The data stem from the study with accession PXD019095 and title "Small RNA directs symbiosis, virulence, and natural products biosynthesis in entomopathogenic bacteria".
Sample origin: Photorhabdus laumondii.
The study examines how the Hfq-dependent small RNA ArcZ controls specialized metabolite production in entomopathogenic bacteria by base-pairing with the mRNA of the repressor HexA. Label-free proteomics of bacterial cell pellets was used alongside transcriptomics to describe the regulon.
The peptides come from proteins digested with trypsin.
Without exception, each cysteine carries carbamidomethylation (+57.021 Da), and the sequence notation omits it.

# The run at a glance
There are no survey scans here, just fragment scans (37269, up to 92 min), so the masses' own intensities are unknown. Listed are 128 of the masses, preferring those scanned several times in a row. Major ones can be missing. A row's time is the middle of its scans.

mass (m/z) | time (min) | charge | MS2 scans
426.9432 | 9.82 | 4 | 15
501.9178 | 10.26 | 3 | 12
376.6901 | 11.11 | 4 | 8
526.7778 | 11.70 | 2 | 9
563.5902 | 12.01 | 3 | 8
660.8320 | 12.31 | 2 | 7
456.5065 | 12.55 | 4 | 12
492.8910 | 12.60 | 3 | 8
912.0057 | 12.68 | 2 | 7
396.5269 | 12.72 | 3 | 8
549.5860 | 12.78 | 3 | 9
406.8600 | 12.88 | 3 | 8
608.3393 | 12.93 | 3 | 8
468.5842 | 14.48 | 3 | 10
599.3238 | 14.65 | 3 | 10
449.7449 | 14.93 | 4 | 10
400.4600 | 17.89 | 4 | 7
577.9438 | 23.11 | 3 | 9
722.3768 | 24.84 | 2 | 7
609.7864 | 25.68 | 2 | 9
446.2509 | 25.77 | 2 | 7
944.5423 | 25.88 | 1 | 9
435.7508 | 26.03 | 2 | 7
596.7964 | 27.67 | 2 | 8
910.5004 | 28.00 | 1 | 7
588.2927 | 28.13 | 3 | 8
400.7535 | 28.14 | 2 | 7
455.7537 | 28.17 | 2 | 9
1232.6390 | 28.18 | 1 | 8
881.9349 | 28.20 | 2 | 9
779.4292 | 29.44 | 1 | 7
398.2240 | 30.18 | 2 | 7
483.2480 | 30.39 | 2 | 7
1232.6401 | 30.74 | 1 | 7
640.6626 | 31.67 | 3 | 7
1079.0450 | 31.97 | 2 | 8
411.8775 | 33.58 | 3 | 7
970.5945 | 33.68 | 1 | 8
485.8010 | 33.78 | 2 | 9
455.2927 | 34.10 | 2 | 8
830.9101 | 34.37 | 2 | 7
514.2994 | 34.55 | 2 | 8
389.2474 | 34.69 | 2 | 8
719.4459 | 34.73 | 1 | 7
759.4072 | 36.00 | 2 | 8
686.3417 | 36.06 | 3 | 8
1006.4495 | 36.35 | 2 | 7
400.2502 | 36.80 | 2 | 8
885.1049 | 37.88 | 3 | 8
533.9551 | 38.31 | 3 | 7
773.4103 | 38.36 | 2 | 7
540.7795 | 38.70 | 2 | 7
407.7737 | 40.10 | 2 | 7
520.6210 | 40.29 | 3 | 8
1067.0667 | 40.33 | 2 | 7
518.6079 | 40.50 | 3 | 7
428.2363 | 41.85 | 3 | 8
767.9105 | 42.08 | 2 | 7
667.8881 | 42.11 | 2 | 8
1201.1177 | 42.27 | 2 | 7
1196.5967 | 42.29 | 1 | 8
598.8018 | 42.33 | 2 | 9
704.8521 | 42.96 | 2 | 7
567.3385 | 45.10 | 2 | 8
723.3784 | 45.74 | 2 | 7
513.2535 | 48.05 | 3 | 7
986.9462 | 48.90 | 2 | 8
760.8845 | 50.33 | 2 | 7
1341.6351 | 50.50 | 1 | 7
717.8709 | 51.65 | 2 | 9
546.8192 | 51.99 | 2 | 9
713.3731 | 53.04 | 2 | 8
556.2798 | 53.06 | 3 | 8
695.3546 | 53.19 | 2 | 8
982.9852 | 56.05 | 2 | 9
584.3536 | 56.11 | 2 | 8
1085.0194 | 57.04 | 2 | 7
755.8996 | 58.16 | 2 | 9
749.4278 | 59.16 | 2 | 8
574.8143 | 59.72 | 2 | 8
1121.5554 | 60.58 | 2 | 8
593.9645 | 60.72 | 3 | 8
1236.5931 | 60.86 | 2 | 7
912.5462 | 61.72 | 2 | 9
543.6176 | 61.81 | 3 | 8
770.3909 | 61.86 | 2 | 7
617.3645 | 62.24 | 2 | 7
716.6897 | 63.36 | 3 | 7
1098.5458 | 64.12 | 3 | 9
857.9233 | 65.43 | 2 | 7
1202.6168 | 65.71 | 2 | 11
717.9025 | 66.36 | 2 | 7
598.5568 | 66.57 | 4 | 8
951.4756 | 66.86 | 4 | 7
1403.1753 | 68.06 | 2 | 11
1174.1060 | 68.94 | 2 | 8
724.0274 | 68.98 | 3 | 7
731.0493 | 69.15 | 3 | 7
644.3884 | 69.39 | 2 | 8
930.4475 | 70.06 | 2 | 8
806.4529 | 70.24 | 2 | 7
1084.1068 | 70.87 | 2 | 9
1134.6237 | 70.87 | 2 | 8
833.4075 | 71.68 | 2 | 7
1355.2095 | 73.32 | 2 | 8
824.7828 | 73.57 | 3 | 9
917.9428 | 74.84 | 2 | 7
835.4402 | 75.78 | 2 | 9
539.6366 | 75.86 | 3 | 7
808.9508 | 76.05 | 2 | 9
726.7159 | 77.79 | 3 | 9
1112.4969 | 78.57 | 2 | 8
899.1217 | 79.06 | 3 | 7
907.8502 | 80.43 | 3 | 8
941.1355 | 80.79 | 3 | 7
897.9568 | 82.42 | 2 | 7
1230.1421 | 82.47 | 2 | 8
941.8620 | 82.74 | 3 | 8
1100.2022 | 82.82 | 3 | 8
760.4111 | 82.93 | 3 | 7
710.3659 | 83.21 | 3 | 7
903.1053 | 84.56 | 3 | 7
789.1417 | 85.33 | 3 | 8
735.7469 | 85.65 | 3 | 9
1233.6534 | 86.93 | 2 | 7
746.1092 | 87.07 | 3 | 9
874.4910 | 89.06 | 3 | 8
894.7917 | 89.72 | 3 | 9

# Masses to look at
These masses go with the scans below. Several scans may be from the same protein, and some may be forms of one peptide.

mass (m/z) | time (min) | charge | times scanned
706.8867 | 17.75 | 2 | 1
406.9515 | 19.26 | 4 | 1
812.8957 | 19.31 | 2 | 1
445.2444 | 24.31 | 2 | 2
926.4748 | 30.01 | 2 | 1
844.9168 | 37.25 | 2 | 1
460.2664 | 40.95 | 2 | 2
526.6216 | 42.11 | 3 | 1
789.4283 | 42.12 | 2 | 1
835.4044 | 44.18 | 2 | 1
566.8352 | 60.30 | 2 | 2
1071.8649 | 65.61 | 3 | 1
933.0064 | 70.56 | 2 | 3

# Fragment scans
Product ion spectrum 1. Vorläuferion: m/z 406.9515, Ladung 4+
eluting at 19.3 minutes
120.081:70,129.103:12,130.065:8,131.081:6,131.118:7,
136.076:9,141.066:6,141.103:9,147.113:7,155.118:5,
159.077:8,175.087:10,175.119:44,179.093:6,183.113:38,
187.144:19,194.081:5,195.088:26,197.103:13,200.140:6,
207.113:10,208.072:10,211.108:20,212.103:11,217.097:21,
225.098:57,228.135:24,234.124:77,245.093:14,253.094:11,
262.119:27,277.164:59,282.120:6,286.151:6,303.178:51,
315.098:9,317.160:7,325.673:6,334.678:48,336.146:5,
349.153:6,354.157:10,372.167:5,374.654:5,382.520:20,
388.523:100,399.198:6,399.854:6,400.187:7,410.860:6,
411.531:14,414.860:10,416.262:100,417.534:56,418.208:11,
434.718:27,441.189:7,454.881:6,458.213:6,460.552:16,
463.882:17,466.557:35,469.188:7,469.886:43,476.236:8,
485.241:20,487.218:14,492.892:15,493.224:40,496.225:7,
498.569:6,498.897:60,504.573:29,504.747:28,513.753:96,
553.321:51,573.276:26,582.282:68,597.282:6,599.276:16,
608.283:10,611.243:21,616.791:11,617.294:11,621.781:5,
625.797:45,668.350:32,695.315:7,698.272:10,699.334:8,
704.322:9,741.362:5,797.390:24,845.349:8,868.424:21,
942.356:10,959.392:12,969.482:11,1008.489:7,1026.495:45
Annotated peaks: y1 +R at 175.12, y2 +Q at 303.18, y3 +L at 416.26, y4 +H at 553.32, y4++ at 277.16, y5 +D at 668.35, y5++ at 334.68, y6 +E at 797.39, y6++ at 399.20, y7 +A at 868.42, y7++ at 434.72, y8 +T at 969.48, y8++ at 485.24, y9 +G at 1026.50, y9++ at 513.75, y10++ +H at 582.28, y10+++ at 388.52, y11++ +S at 625.80, y11+++ at 417.53, y12++ +F at 699.33, y12+++ at 466.56, y13+++ +N at 504.57, b2 +LN at 228.14, y2-NH3 at 286.15, y5-H2O++ at 325.67, y8-H2O++ at 476.24, y9-H2O at 1008.49, y9-H2O++ at 504.75, y10-H2O++ at 573.28, y11-H2O++ at 616.79, b2-NH3 at 211.11, a2 at 200.14, int(GT-CO) at 131.08, int(GT-H2O) at 141.07, int(GT) at 159.08, int(HG) at 195.09, int(SH-CO) at 197.10, int(SH) at 225.10, int(NF-CO) at 234.12, int(DH) at 253.09, int(NF) at 262.12, int(SHG) at 282.12, int(NFS) at 349.15, int(FSH-H2O) at 354.16, int(FSH) at 372.17, immonium F at 120.08, y11-H2O++ iso1 at 617.29
ID: LNFSHGTAEDHLQR [0.99]

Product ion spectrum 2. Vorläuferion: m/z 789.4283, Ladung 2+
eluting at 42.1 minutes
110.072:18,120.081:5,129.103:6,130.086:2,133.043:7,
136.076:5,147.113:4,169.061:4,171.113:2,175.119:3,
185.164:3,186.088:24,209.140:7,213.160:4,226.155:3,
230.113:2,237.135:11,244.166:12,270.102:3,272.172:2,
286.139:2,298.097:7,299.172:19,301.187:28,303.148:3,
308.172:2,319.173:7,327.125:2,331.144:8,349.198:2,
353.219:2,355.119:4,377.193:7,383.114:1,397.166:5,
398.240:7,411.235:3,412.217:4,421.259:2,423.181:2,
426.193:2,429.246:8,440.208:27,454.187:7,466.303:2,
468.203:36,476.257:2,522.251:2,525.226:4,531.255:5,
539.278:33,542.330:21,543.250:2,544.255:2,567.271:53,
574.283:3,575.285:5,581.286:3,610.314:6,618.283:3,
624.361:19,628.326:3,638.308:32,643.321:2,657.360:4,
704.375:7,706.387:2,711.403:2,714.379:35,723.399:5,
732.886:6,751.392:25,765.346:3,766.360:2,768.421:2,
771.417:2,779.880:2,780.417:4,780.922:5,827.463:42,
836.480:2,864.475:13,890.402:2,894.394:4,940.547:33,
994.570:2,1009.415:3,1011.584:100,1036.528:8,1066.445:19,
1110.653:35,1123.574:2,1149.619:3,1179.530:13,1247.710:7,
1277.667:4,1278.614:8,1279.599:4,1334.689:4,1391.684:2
Annotated peaks: y1 +K at 147.11, y2 +P at 244.17, y3 +G at 301.19, y4 +Q at 429.25, y5 +L at 542.33, y6 +D at 657.36, y7 +G at 714.38, y8 +L at 827.46, y9 +I at 940.55, y10 +A at 1011.58, y11 +V at 1110.65, y12 +H at 1247.71, y12++ at 624.36, y13++ +C at 704.38, y14++ +G at 732.89, b2 +LG at 171.11, b3 +C at 331.14, b4 +H at 468.20, b5 +V at 567.27, b6 +A at 638.31, b7 +I at 751.39, b8 +L at 864.48, b10 +GD at 1036.53, b11 +L at 1149.62, b12 +Q at 1277.67, b13 +G at 1334.69, y1-H2O at 129.10, y1-NH3 at 130.09, y2-H2O at 226.16, y4-H2O at 411.24, y4-NH3 at 412.22, a3 at 303.15, a4 at 440.21, a5 at 539.28, a6 at 610.31, a7 at 723.40, a8 at 836.48, precursor-H2O++ at 780.42, precursor-NH3++ at 780.92, int(HV-CO) at 209.14, int(HV) at 237.14, int(CH-CO) at 270.10, int(LGD) at 286.14, int(CH) at 298.10, int(HVA) at 308.17, int(GCH) at 355.12, int(CHV) at 397.17, int(HVAI) at 421.26, int(GCHV) at 454.19, immonium H at 110.07, immonium C(cam) at 133.04
ID: LGCHVAILGDLQGPK [0.99]
Probably mixed in: GQIVLGDEFSPDGSR (2+, m/z 788.88): y1 at 175.12, b2 at 186.09, b3 at 299.17, y3 at 319.17, b4 at 398.24, y5 at 531.26, y6 at 618.28, y7 at 765.35, y8 at 894.39, y9 at 1009.42, y10 at 1066.45, y11 at 1179.53, y12 at 1278.61, y13 at 1391.68

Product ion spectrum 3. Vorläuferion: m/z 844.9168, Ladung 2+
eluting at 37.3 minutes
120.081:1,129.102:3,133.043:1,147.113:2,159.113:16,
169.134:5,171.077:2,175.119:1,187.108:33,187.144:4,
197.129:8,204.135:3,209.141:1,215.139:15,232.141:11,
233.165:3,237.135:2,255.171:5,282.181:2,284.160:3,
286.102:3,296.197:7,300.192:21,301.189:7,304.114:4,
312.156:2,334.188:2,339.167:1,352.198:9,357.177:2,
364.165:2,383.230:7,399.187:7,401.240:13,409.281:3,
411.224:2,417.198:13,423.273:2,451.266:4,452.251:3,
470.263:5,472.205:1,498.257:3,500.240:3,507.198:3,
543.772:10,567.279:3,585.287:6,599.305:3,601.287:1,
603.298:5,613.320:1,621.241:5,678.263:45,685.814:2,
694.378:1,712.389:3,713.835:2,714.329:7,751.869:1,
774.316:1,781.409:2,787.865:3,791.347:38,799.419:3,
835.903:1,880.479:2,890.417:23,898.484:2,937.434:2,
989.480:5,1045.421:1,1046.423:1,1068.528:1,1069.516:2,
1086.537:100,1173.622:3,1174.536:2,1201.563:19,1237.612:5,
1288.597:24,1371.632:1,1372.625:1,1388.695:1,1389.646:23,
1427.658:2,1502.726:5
Annotated peaks: y1 +R at 175.12, y2 +G at 232.14, y4 +CD at 507.20, y5 +N at 621.24, y6 +G at 678.26, y7 +I at 791.35, y8 +V at 890.42, y9 +V at 989.48, y10 +P at 1086.54, y10++ at 543.77, y11 +D at 1201.56, y11++ at 601.29, y12 +S at 1288.60, y13 +T at 1389.65, y14 +I at 1502.73, y14++ at 751.87, b2 +SV at 187.11, b3 +I at 300.19, b4 +T at 401.24, b6 +SD at 603.30, b8 +PV at 799.42, b9 +V at 898.48, y7-NH3 at 774.32, y10-H2O at 1068.53, y10-NH3 at 1069.52, y13-H2O at 1371.63, y13-NH3 at 1372.63, b3-H2O at 282.18, b4-H2O at 383.23, b5-H2O at 470.26, b6-H2O at 585.29, b8-H2O at 781.41, b9-H2O at 880.48, a2 at 159.11, int(PV-CO) at 169.13, int(IT-CO) at 187.14, int(PV) at 197.13, int(IT) at 215.14, int(TSD-H2O) at 286.10, int(PVV) at 296.20, int(TSD) at 304.11, int(DPV) at 312.16, int(SDPV) at 399.19, int(PVVI) at 409.28, int(DPVV) at 411.22, int(ITSD) at 417.20, immonium C(cam) at 133.04
ID: SVITSDPVVIGNCDGR [0.99]

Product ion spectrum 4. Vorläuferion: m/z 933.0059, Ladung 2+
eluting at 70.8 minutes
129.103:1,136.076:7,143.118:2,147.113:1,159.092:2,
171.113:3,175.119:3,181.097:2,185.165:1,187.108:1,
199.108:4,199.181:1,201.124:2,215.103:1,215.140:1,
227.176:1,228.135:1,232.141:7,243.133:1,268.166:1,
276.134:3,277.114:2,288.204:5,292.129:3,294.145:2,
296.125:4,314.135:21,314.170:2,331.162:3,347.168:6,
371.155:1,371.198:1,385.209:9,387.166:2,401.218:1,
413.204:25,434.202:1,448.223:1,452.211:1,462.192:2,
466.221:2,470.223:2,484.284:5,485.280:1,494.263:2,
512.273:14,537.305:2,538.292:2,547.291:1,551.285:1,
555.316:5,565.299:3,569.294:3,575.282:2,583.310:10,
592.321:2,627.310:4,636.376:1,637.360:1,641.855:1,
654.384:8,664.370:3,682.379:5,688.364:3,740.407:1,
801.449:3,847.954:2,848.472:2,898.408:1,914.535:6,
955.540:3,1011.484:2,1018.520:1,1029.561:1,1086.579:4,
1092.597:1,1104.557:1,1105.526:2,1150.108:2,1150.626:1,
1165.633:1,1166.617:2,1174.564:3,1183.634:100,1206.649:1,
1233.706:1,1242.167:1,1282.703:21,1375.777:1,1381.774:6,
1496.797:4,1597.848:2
Annotated peaks: y1 +R at 175.12, y2 +G at 232.14, y3 +D at 347.17, y4 +D at 462.19, y5 +L at 575.28, y6 +L at 688.36, y7 +L at 801.45, y8 +I at 914.54, y9 +D at 1029.56, y10 +G at 1086.58, y11 +P at 1183.63, y11++ at 592.32, y12 +V at 1282.70, y12++ at 641.86, y13 +V at 1381.77, y14 +D at 1496.80, y15 +T at 1597.85, y16++ +P at 847.95, b2 +GL at 171.11, b3 +P at 268.17, b6 +TDV at 583.31, b7 +V at 682.38, y11-H2O at 1165.63, y11-NH3 at 1166.62, b6-H2O at 565.30, b7-H2O at 664.37, a2 at 143.12, a6 at 555.32, a7 at 654.38, int(PT-H2O) at 181.10, int(DV-CO) at 187.11, int(PT) at 199.11, int(IL-CO) at 199.18, int(DV) at 215.10, int(IL) at 227.18, int(PTD-H2O) at 296.13, int(PTD) at 314.14, int(DVV) at 314.17, int(PTDV) at 413.20, int(PTDVV) at 512.27
ID: GLPTDVVPGDILLLDDGR [0.99]

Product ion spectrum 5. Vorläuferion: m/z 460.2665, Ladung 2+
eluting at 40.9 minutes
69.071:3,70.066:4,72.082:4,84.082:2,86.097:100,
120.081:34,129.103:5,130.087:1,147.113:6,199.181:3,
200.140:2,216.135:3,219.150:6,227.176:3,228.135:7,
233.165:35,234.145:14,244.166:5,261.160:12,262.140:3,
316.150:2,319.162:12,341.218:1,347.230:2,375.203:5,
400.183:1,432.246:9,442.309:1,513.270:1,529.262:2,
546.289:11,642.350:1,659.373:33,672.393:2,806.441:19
Annotated peaks: y1 +K at 147.11, y2 +D at 262.14, y3 +G at 319.16, y4 +I at 432.25, y5 +N at 546.29, y6 +L at 659.37, y7 +F at 806.44, b2 +IF at 261.16, y1-H2O at 129.10, y1-NH3 at 130.09, y5-NH3 at 529.26, y6-NH3 at 642.35, a2 at 233.17, int(LN-CO) at 200.14, int(LN) at 228.14, int(LNI) at 341.22, int(FLN) at 375.20, int(NIGD) at 400.18, immonium K-NH3 at 84.08, immonium L/I at 86.10, immonium F at 120.08
ID: IFLNIGDK [0.99]

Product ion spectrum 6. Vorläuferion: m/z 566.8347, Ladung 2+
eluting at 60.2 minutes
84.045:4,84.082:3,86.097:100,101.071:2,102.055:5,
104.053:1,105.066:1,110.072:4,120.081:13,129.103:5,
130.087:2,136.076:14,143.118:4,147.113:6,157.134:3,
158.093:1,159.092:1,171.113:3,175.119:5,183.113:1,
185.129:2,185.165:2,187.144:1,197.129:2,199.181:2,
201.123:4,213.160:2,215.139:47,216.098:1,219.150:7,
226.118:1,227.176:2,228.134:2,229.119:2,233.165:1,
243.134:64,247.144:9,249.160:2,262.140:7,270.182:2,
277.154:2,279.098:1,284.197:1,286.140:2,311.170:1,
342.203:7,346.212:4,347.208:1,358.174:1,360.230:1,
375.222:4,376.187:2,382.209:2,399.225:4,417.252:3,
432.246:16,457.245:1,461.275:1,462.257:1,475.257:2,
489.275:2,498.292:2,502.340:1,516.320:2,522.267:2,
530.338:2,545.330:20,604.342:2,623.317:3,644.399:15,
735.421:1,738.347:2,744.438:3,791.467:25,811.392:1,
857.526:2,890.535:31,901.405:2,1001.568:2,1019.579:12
Annotated peaks: y1 +K at 147.11, y2 +D at 262.14, y3 +L at 375.22, y4 +G at 432.25, y5 +L at 545.33, y6 +V at 644.40, y7 +F at 791.47, y8 +V at 890.54, y9 +E at 1019.58, b2 +IE at 243.13, b3 +V at 342.20, b4 +F at 489.28, y1-H2O at 129.10, y1-NH3 at 130.09, y9-H2O at 1001.57, a2 at 215.14, a4 at 461.28, int(LG-CO) at 143.12, int(LG) at 171.11, int(VL-CO) at 185.17, int(EV-CO) at 201.12, int(VL) at 213.16, int(VF-CO) at 219.15, int(EV) at 229.12, int(VF) at 247.14, int(VLG) at 270.18, int(LGL) at 284.20, int(GLD) at 286.14, int(VFV) at 346.21, int(EVF-H2O) at 358.17, int(FVL) at 360.23, int(EVF) at 376.19, int(LGLD) at 399.23, int(FVLG) at 417.25, int(EVFV) at 475.26, immonium E-H2O at 84.05, immonium K-NH3 at 84.08, immonium L/I at 86.10, immonium E at 102.06, immonium F at 120.08
ID: IEVFVLGLDK [0.99]

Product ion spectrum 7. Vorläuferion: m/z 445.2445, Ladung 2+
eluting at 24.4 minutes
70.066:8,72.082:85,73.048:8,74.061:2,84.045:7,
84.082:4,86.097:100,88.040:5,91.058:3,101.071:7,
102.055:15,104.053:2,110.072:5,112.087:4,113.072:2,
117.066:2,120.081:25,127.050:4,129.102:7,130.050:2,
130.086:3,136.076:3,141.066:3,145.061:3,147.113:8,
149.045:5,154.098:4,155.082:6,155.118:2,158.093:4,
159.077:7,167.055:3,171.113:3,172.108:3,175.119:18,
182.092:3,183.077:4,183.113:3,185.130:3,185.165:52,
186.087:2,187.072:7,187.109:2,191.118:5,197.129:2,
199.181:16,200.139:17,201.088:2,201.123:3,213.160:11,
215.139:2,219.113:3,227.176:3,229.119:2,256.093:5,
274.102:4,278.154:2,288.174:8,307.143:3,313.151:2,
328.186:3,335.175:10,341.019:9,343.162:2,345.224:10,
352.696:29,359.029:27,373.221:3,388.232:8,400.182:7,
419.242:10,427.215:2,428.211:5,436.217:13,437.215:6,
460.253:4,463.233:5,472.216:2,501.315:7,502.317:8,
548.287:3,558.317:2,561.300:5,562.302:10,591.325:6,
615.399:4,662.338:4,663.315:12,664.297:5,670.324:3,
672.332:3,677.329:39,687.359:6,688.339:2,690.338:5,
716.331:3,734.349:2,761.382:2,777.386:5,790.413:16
Annotated peaks: y1 +K at 147.11, y2 +M at 278.15, y3 +G at 335.18, y4 +Q at 463.23, y5 +V at 562.30, y6 +D at 677.33, y7 +L at 790.41, b2 +VL at 213.16, b3 +D at 328.19, y1-H2O at 129.10, y1-NH3 at 130.09, a2 at 185.17, int(QG-CO) at 158.09, int(QG) at 186.09, int(LD-CO) at 201.12, int(LD) at 229.12, int(DVQ) at 343.16, int(DVQG) at 400.18, immonium V at 72.08, immonium Q-NH3 at 84.05, immonium K-NH3 at 84.08, immonium L/I at 86.10, immonium D at 88.04, immonium Q at 101.07, immonium M at 104.05
ID: VLDVQGMK [0.99]

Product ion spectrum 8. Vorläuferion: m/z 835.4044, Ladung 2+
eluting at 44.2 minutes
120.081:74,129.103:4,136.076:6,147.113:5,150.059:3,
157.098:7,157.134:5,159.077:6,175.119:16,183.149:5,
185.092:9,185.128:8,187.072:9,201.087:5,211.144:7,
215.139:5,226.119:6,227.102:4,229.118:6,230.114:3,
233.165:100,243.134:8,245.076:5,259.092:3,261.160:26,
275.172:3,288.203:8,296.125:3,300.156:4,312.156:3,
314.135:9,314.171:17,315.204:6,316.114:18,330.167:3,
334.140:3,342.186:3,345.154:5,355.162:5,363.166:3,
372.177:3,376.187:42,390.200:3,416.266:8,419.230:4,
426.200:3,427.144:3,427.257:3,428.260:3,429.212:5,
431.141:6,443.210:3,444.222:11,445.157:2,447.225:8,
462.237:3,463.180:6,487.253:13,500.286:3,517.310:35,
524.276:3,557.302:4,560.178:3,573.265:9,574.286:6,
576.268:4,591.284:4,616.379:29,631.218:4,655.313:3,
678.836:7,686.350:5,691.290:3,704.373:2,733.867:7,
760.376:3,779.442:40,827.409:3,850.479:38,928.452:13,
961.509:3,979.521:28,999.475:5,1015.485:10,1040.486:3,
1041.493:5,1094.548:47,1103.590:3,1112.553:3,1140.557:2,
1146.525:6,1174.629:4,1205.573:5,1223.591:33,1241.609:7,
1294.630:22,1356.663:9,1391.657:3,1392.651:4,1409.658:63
Annotated peaks: y1 +R at 175.12, y2 +I at 288.20, y3 +Q at 416.27, y4 +T at 517.31, y5 +V at 616.38, y6 +Y at 779.44, y7 +A at 850.48, y8 +E at 979.52, y9 +D at 1094.55, y10 +E at 1223.59, y11 +A at 1294.63, y12 +D at 1409.66, b2 +FI at 261.16, b3 +D at 376.19, b4 +A at 447.23, b5 +E at 576.27, b6 +D at 691.29, y4-NH3 at 500.29, y8-H2O at 961.51, y10-H2O at 1205.57, y12-H2O at 1391.66, b4-H2O at 429.21, a2 at 233.17, a4 at 419.23, int(DA-CO) at 159.08, int(DA) at 187.07, int(AE) at 201.09, int(ID) at 229.12, int(TQ) at 230.11, int(ED) at 245.08, int(IDA) at 300.16, int(DAE) at 316.11, int(DAED) at 431.14, int(AEDE) at 445.16, immonium F at 120.08, immonium Y at 136.08, y12-H2O iso1 at 1392.65
ID: FIDAEDEAYVTQIR [0.99]
Probably mixed in: SPEPLMSPAWSPDGAK (2+, m/z 835.40): y1 at 147.11, b2 at 185.09, y3 at 275.17, b3 at 314.14, y4 at 390.20, y5 at 487.25, b5 at 524.28, y6 at 574.29, b6 at 655.31, y9 at 928.45, y10 at 1015.49, y11 at 1146.53, y13 at 1356.66

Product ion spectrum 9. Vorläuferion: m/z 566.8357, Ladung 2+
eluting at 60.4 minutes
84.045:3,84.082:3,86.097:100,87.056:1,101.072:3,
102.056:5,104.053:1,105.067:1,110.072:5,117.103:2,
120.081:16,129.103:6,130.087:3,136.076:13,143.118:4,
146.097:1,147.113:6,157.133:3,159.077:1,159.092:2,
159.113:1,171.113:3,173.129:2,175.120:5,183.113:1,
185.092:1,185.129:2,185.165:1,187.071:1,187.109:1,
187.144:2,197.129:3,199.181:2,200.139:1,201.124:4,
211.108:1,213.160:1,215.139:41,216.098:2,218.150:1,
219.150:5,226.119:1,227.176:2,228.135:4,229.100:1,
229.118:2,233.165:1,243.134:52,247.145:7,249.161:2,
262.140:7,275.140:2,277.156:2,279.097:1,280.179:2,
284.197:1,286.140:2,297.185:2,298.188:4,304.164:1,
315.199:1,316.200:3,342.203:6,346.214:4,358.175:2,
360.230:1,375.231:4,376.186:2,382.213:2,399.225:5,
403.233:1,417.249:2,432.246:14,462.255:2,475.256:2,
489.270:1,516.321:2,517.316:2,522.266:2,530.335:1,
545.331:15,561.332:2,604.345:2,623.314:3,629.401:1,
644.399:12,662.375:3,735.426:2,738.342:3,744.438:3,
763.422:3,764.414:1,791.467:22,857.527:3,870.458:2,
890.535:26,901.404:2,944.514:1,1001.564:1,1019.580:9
The same precursor as scan 6 and at about the same time. Shared peaks include that scan's y1, y2, y4, y5, y6, y7, y8 and y9.
Annotated peaks: y1 +K at 147.11, y2 +D at 262.14, y4 +GL at 432.25, y5 +L at 545.33, y6 +V at 644.40, y7 +F at 791.47, y8 +V at 890.54, y9 +E at 1019.58, b2 +IE at 243.13, b3 +V at 342.20, b4 +F at 489.27, y1-H2O at 129.10, y1-NH3 at 130.09, y9-H2O at 1001.56, a2 at 215.14, int(LG-CO) at 143.12, int(LG) at 171.11, int(VL-CO) at 185.17, int(EV-CO) at 201.12, int(EV-H2O) at 211.11, int(VL) at 213.16, int(VF-CO) at 219.15, int(EV) at 229.12, int(VF) at 247.15, int(LGL) at 284.20, int(GLD) at 286.14, int(VFV) at 346.21, int(EVF-H2O) at 358.18, int(FVL) at 360.23, int(EVF) at 376.19, int(LGLD) at 399.23, int(FVLG) at 417.25, int(EVFV) at 475.26, immonium E-H2O at 84.05, immonium K-NH3 at 84.08, immonium L/I at 86.10, immonium E at 102.06, immonium F at 120.08
ID: IEVFVLGLDK [0.99]

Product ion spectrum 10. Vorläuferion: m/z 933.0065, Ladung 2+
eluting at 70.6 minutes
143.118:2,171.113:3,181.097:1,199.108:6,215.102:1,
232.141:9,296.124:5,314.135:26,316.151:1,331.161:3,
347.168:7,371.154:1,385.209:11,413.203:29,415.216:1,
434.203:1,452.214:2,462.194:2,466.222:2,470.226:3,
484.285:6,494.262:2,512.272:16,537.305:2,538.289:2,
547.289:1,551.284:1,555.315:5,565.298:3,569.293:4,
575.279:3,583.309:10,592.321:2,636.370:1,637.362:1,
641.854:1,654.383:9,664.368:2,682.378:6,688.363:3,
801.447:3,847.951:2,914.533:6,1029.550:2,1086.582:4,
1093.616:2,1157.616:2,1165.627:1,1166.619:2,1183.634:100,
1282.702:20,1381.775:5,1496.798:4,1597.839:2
Same precursor as scan 4 and at about the same time. Recurring here: scan 4's y11, y11++, y12, y12++, y13, y14, y15 and y16++.
Annotated peaks: y2 +GR at 232.14, y3 +D at 347.17, y4 +D at 462.19, y5 +L at 575.28, y6 +L at 688.36, y7 +L at 801.45, y8 +I at 914.53, y9 +D at 1029.55, y10 +G at 1086.58, y11 +P at 1183.63, y11++ at 592.32, y12 +V at 1282.70, y12++ at 641.85, y13 +V at 1381.78, y14 +D at 1496.80, y15 +T at 1597.84, y16++ +P at 847.95, b2 +GL at 171.11, b6 at 583.31, b7 +V at 682.38, y11-H2O at 1165.63, b6-H2O at 565.30, b7-H2O at 664.37, a2 at 143.12, a6 at 555.32, a7 at 654.38, int(PT-H2O) at 181.10, int(PT) at 199.11, int(DV) at 215.10, int(PTD-H2O) at 296.12, int(PTD) at 314.14, int(TDV) at 316.15, int(PTDV) at 413.20, int(TDVV) at 415.22, int(PTDVV) at 512.27, y11-H2O iso1 at 1166.62
ID: GLPTDVVPGDILLLDDGR [0.99]

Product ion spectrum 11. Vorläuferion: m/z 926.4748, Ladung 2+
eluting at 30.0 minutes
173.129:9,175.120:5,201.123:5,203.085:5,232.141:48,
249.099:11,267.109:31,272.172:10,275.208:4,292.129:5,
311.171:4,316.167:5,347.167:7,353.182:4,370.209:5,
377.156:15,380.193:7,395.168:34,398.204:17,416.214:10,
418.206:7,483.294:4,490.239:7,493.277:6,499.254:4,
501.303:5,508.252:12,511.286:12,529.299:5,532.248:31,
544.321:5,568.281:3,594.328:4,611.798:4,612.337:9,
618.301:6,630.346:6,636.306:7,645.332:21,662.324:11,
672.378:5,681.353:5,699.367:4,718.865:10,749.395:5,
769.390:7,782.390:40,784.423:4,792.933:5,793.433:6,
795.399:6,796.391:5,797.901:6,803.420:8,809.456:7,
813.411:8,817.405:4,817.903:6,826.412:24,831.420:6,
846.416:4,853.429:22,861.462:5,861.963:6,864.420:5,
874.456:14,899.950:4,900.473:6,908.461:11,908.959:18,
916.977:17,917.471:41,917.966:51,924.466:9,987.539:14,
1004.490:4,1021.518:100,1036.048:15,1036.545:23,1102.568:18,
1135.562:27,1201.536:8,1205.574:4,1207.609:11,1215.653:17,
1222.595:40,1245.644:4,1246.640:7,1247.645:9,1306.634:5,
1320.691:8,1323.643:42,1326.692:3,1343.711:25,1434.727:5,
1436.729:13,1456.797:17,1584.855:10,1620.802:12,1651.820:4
Annotated peaks: y1 +R at 175.12, y2 +G at 232.14, y3 +D at 347.17, y4 +A at 418.21, y5 +N at 532.25, y6 +I at 645.33, y7 +H at 782.39, y8 +A at 853.43, y9 +A at 924.47, y10 +P at 1021.52, y11 +N at 1135.56, y11++ at 568.28, y12 +S at 1222.60, y12++ at 611.80, y13 +T at 1323.64, y13++ at 662.32, y14 +L at 1436.73, y14++ at 718.87, y15++ +T at 769.39, y16++ +G at 797.90, y17 +G at 1651.82, y17++ at 826.41, b2 +SL at 201.12, b5 +GGT at 416.21, b6 +L at 529.30, b7 +T at 630.35, b9 +SN at 831.42, b13 at 1207.61, b14 +I at 1320.69, b15 +N at 1434.73, b17 +AD at 1620.80, y10-NH3 at 1004.49, y12-NH3 at 1205.57, y17-H2O++ at 817.41, y17-NH3++ at 817.90, b5-H2O at 398.20, b6-H2O at 511.29, b7-H2O at 612.34, b8-H2O at 699.37, b9-H2O at 813.41, a2 at 173.13, a6 at 501.30, a9 at 803.42, precursor-H2O++ at 917.47, precursor-H2O++ iso1 at 917.97
ID: SLGGTLTSNPAAHINADGR [0.99]

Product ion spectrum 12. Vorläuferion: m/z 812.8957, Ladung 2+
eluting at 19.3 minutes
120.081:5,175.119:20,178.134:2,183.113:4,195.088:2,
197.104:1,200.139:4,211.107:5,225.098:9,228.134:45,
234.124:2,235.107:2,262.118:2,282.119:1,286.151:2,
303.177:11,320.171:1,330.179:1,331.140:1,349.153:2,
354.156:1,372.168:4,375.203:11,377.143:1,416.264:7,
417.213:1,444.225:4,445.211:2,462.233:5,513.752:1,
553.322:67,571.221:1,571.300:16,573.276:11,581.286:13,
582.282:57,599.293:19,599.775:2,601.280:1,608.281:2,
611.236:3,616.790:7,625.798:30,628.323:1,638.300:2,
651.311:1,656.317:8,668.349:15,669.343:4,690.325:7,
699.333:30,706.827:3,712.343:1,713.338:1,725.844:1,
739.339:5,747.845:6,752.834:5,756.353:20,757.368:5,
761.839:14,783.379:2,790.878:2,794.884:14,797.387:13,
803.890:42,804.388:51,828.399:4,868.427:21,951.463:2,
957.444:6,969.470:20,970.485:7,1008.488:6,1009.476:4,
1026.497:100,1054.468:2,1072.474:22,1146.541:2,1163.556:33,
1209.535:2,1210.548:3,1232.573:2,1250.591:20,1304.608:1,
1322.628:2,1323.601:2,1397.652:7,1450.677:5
The same neutral mass as scan 1, in a different charge state and at about the same time. The peaks in common include that scan's y6, y7, y8, y9, y9++, y10++, y11++ and y12++.
Annotated peaks: y1 +R at 175.12, y2 +Q at 303.18, y3 +L at 416.26, y4 +H at 553.32, y5 +D at 668.35, y6 +E at 797.39, y7 +A at 868.43, y8 +T at 969.47, y9 +G at 1026.50, y9++ at 513.75, y10 +H at 1163.56, y10++ at 582.28, y11 +S at 1250.59, y11++ at 625.80, y12 +F at 1397.65, y12++ at 699.33, y13++ +N at 756.35, b2 +LN at 228.13, b3 +F at 375.20, b4 +S at 462.23, b5 +H at 599.29, b6 +G at 656.32, b7 +T at 757.37, b8 +A at 828.40, b9 +E at 957.44, b10 +D at 1072.47, b11 +H at 1209.54, b12 +L at 1322.63, b13 +Q at 1450.68, b13++ at 725.84, y2-NH3 at 286.15, y8-H2O at 951.46, y9-H2O at 1008.49, y9-NH3 at 1009.48, y10-NH3 at 1146.54, y10-H2O++ at 573.28, y11-H2O at 1232.57, y11-H2O++ at 616.79, y12-H2O++ at 690.33, y13-NH3++ at 747.85, b2-NH3 at 211.11, b4-H2O at 444.23, b4-NH3 at 445.21, b5-H2O at 581.29, b6-H2O at 638.30, b10-H2O at 1054.47, b12-H2O at 1304.61, a2 at 200.14, a5 at 571.30, a6 at 628.32, precursor-H2O++ at 803.89, precursor-NH3++ at 804.39, int(HG) at 195.09, int(SH-CO) at 197.10, int(SH) at 225.10, int(NF-CO) at 234.12, int(FS) at 235.11, int(NF) at 262.12, int(SHG) at 282.12, int(NFS-H2O) at 331.14, int(NFS) at 349.15, int(FSH-H2O) at 354.16, int(FSH) at 372.17, immonium F at 120.08, y5 iso1 at 669.34, y8 iso1 at 970.49, b11 iso1 at 1210.55
ID: LNFSHGTAEDHLQR [0.99]

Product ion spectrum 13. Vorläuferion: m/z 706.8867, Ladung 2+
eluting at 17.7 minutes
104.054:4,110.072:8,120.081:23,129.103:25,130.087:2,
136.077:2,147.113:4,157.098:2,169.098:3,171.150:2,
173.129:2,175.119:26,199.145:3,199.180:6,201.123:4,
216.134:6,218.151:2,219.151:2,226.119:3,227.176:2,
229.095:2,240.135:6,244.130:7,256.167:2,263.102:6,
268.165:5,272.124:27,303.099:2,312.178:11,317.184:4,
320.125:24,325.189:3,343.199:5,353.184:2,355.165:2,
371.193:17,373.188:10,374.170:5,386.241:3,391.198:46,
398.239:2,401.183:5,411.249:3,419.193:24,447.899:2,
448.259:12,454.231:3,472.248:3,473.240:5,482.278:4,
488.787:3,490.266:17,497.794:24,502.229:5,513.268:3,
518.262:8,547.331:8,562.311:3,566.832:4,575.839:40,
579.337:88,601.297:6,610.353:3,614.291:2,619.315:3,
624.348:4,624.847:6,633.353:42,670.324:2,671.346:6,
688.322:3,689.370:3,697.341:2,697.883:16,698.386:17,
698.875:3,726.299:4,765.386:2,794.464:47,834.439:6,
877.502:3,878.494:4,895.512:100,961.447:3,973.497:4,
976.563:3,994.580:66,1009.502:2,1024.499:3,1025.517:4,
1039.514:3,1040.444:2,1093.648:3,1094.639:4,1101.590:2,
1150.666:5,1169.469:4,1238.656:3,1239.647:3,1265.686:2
Annotated peaks: y1 +R at 175.12, y2 +H at 312.18, y3 +V at 411.25, y5 +PA at 579.34, y7 +SK at 794.46, y8 +T at 895.51, y8++ at 448.26, y9 +V at 994.58, y9++ at 497.79, y10 +V at 1093.65, y10++ at 547.33, y11 +G at 1150.67, y11++ at 575.84, y12 +N(+0.98) at 1265.69, y12++ at 633.35, b2 +FN(+0.98) at 263.10, b3 +G at 320.13, b4 +V at 419.19, b5 +V at 518.26, b6 +T at 619.32, b8 +SK at 834.44, b11 +PAV at 1101.59, b12 +H at 1238.66, y5-NH3 at 562.31, y8-H2O at 877.50, y8-NH3 at 878.49, y9-H2O at 976.56, y9-H2O++ at 488.79, y11-H2O++ at 566.83, y12-H2O++ at 624.35, b3-NH3 at 303.10, b4-H2O at 401.18, b6-H2O at 601.30, a4 at 391.20, a5 at 490.27, precursor-H2O++ at 697.88, int(GV-CO) at 129.10, int(GV) at 157.10, int(PA) at 169.10, int(VV-CO) at 171.15, int(VT-CO) at 173.13, int(VV) at 199.15, int(VT) at 201.12, int(SK) at 216.13, int(GVV) at 256.17, int(PAV) at 268.17, int(N(+0.98)GV) at 272.12, int(TSK) at 317.18, int(N(+0.98)GVV) at 371.19, immonium H at 110.07, immonium F at 120.08, y12-H2O++ iso1 at 624.85, precursor-H2O++ iso1 at 698.39, y10 iso1 at 1094.64, b12 iso1 at 1239.65
ID: FN(+0.98)GVVTSKPAVHR [0.99]

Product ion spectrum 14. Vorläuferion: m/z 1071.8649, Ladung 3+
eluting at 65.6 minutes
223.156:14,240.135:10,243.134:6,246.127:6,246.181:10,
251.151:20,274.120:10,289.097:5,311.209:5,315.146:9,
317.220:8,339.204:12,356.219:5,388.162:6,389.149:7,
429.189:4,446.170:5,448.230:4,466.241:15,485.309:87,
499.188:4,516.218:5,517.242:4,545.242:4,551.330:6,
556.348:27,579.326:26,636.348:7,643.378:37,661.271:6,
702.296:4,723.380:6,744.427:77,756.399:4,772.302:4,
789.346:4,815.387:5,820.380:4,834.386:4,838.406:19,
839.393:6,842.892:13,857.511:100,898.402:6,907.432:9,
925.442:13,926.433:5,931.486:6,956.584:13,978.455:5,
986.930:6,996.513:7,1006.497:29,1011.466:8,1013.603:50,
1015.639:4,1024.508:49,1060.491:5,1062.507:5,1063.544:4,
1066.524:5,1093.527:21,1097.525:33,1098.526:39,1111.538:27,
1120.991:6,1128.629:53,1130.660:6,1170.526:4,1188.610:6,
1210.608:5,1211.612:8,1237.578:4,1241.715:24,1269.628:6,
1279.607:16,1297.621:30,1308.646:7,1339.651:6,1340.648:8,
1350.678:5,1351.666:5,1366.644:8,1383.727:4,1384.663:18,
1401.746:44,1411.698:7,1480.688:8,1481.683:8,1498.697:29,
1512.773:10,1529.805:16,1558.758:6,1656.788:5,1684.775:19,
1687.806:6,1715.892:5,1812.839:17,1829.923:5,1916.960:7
Annotated peaks: y2 +VK at 246.18, y3 +A at 317.22, y5 +PA at 485.31, y6 +A at 556.35, y7 +S at 643.38, y8 +T at 744.43, y9 +I at 857.51, y10 +V at 956.58, y11 +G at 1013.60, y12 +D at 1128.63, y13 +L at 1241.72, y14 +C at 1401.75, y15 +Q at 1529.81, y16 +W at 1715.89, y17 +N at 1829.92, y18 +S at 1916.96, b2 +HI at 251.15, b4 +SQ at 466.24, b5 +I at 579.33, b6 +G at 636.35, b7 +S at 723.38, b8 +D at 838.41, b9 +S at 925.44, b10 +V at 1024.51, b11 +S at 1111.54, b12 +W at 1297.62, b13 +S at 1384.66, b14 +N at 1498.70, b15 +W at 1684.78, b15++ at 842.89, b16 +Q at 1812.84, b17++ +C at 986.93, y14-H2O at 1383.73, y15-NH3 at 1512.77, y15-H2O++ at 756.40, b4-H2O at 448.23, b9-H2O at 907.43, b10-H2O at 1006.50, b11-H2O at 1093.53, b12-H2O at 1279.61, b13-H2O at 1366.64, b14-H2O at 1480.69, b15-NH3++ at 834.39, b16-NH3++ at 898.40, b20-NH3++ at 1120.99, b21-NH3++ at 1170.53, a2 at 223.16, a5 at 551.33, a10 at 996.51, a12 at 1269.63, a15 at 1656.79, int(APA) at 240.14, int(SW-CO) at 246.13, int(SW) at 274.12, int(QC) at 289.10, int(WQ) at 315.15, int(PAAV) at 339.20, int(WSN) at 388.16, int(CLD) at 389.15, int(NWQ) at 429.19, int(CLDG) at 446.17, int(SNWQ) at 516.22, b9 iso1 at 926.43, b14-H2O iso1 at 1481.68
ID: HISQIGSDSVSWSNWQCLDGVITSAPAAVK [0.99]

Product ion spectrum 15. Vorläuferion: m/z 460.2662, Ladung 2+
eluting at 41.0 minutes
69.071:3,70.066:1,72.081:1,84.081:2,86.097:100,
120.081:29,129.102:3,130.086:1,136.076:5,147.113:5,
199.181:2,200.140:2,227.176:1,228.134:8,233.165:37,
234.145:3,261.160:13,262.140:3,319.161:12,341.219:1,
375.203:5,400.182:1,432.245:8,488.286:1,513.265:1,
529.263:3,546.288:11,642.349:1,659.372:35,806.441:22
The same precursor as scan 5 and at about the same time. Recurring here: scan 5's b2, y1, y2, y3, y4, y5, y6 and y7.
Annotated peaks: y1 +K at 147.11, y2 +D at 262.14, y3 +G at 319.16, y4 +I at 432.25, y5 +N at 546.29, y6 +L at 659.37, y7 +F at 806.44, b2 +IF at 261.16, b4 +LN at 488.29, y1-H2O at 129.10, y1-NH3 at 130.09, y5-NH3 at 529.26, y6-NH3 at 642.35, a2 at 233.17, int(LN-CO) at 200.14, int(LN) at 228.13, int(LNI) at 341.22, int(FLN) at 375.20, int(NIGD) at 400.18, immonium K-NH3 at 84.08, immonium L/I at 86.10, immonium F at 120.08
ID: IFLNIGDK [0.99]

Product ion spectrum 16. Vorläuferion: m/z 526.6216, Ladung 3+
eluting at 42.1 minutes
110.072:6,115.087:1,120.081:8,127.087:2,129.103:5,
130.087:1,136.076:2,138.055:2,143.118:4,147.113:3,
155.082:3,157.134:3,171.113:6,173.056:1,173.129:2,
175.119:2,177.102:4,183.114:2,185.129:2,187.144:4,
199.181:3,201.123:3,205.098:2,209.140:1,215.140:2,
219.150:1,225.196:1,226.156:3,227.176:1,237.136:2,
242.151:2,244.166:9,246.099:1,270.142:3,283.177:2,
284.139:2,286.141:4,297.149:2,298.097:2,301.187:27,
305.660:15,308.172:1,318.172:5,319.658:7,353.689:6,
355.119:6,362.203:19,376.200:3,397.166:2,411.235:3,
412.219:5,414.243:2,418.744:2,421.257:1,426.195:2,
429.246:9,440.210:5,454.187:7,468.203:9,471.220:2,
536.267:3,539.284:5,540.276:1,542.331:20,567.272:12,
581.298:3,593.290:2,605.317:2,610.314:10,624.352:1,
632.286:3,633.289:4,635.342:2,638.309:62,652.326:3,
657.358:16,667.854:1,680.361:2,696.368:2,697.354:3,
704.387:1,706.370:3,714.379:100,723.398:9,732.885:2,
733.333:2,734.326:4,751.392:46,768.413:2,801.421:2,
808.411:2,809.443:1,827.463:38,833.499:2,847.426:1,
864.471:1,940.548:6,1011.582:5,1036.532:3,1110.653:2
The same neutral mass as scan 2, at another charge and at about the same time. Recurring here: that scan's y5, y6, y7, y8, y9, y10, y11 and y14++.
Annotated peaks: y1 +K at 147.11, y2 +P at 244.17, y3 +G at 301.19, y4 +Q at 429.25, y5 +L at 542.33, y6 +D at 657.36, y7 +G at 714.38, y8 +L at 827.46, y9 +I at 940.55, y10 +A at 1011.58, y11 +V at 1110.65, y14++ +GCH at 732.89, b2 +LG at 171.11, b4 +CH at 468.20, b5 +V at 567.27, b5++ at 284.14, b6 +A at 638.31, b6++ at 319.66, b7 +I at 751.39, b7++ at 376.20, b8 +L at 864.47, b10 +GD at 1036.53, b13++ +LQG at 667.85, y1-H2O at 129.10, y1-NH3 at 130.09, y2-H2O at 226.16, y3-H2O at 283.18, y4-H2O at 411.24, y4-NH3 at 412.22, y7-H2O at 696.37, y7-NH3 at 697.35, a2 at 143.12, a4 at 440.21, a5 at 539.28, a6 at 610.31, a7 at 723.40, int(GP-CO) at 127.09, int(GP) at 155.08, int(AI-CO) at 157.13, int(GD) at 173.06, int(AI) at 185.13, int(IL-CO) at 199.18, int(HV-CO) at 209.14, int(IL) at 227.18, int(HV) at 237.14, int(LQ) at 242.15, int(LGD) at 286.14, int(CH) at 298.10, int(HVA) at 308.17, int(GCH) at 355.12, int(CHV) at 397.17, int(HVAI) at 421.26, int(GCHV) at 454.19, immonium H at 110.07
ID: LGCHVAILGDLQGPK [0.99]

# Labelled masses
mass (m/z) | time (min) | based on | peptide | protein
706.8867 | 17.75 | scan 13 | FN(+0.98)GVVTSKPAVHR | PLL-like beta propeller domain-containing protein (A0A6L9JRT5)
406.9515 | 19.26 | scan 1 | LNFSHGTAEDHLQR | pyk
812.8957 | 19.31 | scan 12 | LNFSHGTAEDHLQR | pyk
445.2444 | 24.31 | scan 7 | VLDVQGMK | pyk
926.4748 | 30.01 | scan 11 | SLGGTLTSNPAAHINADGR | PLL-like beta propeller domain-containing protein (A0A6L9JRT5)
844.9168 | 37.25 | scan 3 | SVITSDPVVIGNCDGR | PLL-like beta propeller domain-containing protein (A0A6L9JRT5)
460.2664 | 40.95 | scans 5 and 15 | IFLNIGDK | pyk
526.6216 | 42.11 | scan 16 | LGCHVAILGDLQGPK | pyk
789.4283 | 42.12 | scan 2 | LGCHVAILGDLQGPK | pyk
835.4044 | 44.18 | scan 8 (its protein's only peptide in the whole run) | FIDAEDEAYVTQIR | TipAS antibiotic-recognition domain-containing protein (A0A6L9JMR1) (rests on one peptide)
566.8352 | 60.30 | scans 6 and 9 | IEVFVLGLDK | PLL-like beta propeller domain-containing protein (A0A6L9JRT5)
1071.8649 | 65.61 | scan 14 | HISQIGSDSVSWSNWQCLDGVITSAPAAVK | PLL-like beta propeller domain-containing protein (A0A6L9JRT5)
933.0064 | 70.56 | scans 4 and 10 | GLPTDVVPGDILLLDDGR | pyk

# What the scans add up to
- Scans 1, 2, 4, 5, 7, 10, 12, 15 and 16: 5 peptides of Pyruvate kinase (pyk, A0A6L9JL40). These scans cover residues 37-50, 61-75, 86-93, 116-133 and 138-145 of its 480 residues.
- Scans 3, 6, 9, 11, 13 and 14: 5 peptides of PLL-like beta propeller domain-containing protein (GPY51_16555, A0A6L9JRT5). These scans cover residues 76-88, 171-189, 222-237, 251-280 and 333-342 of its 376 residues.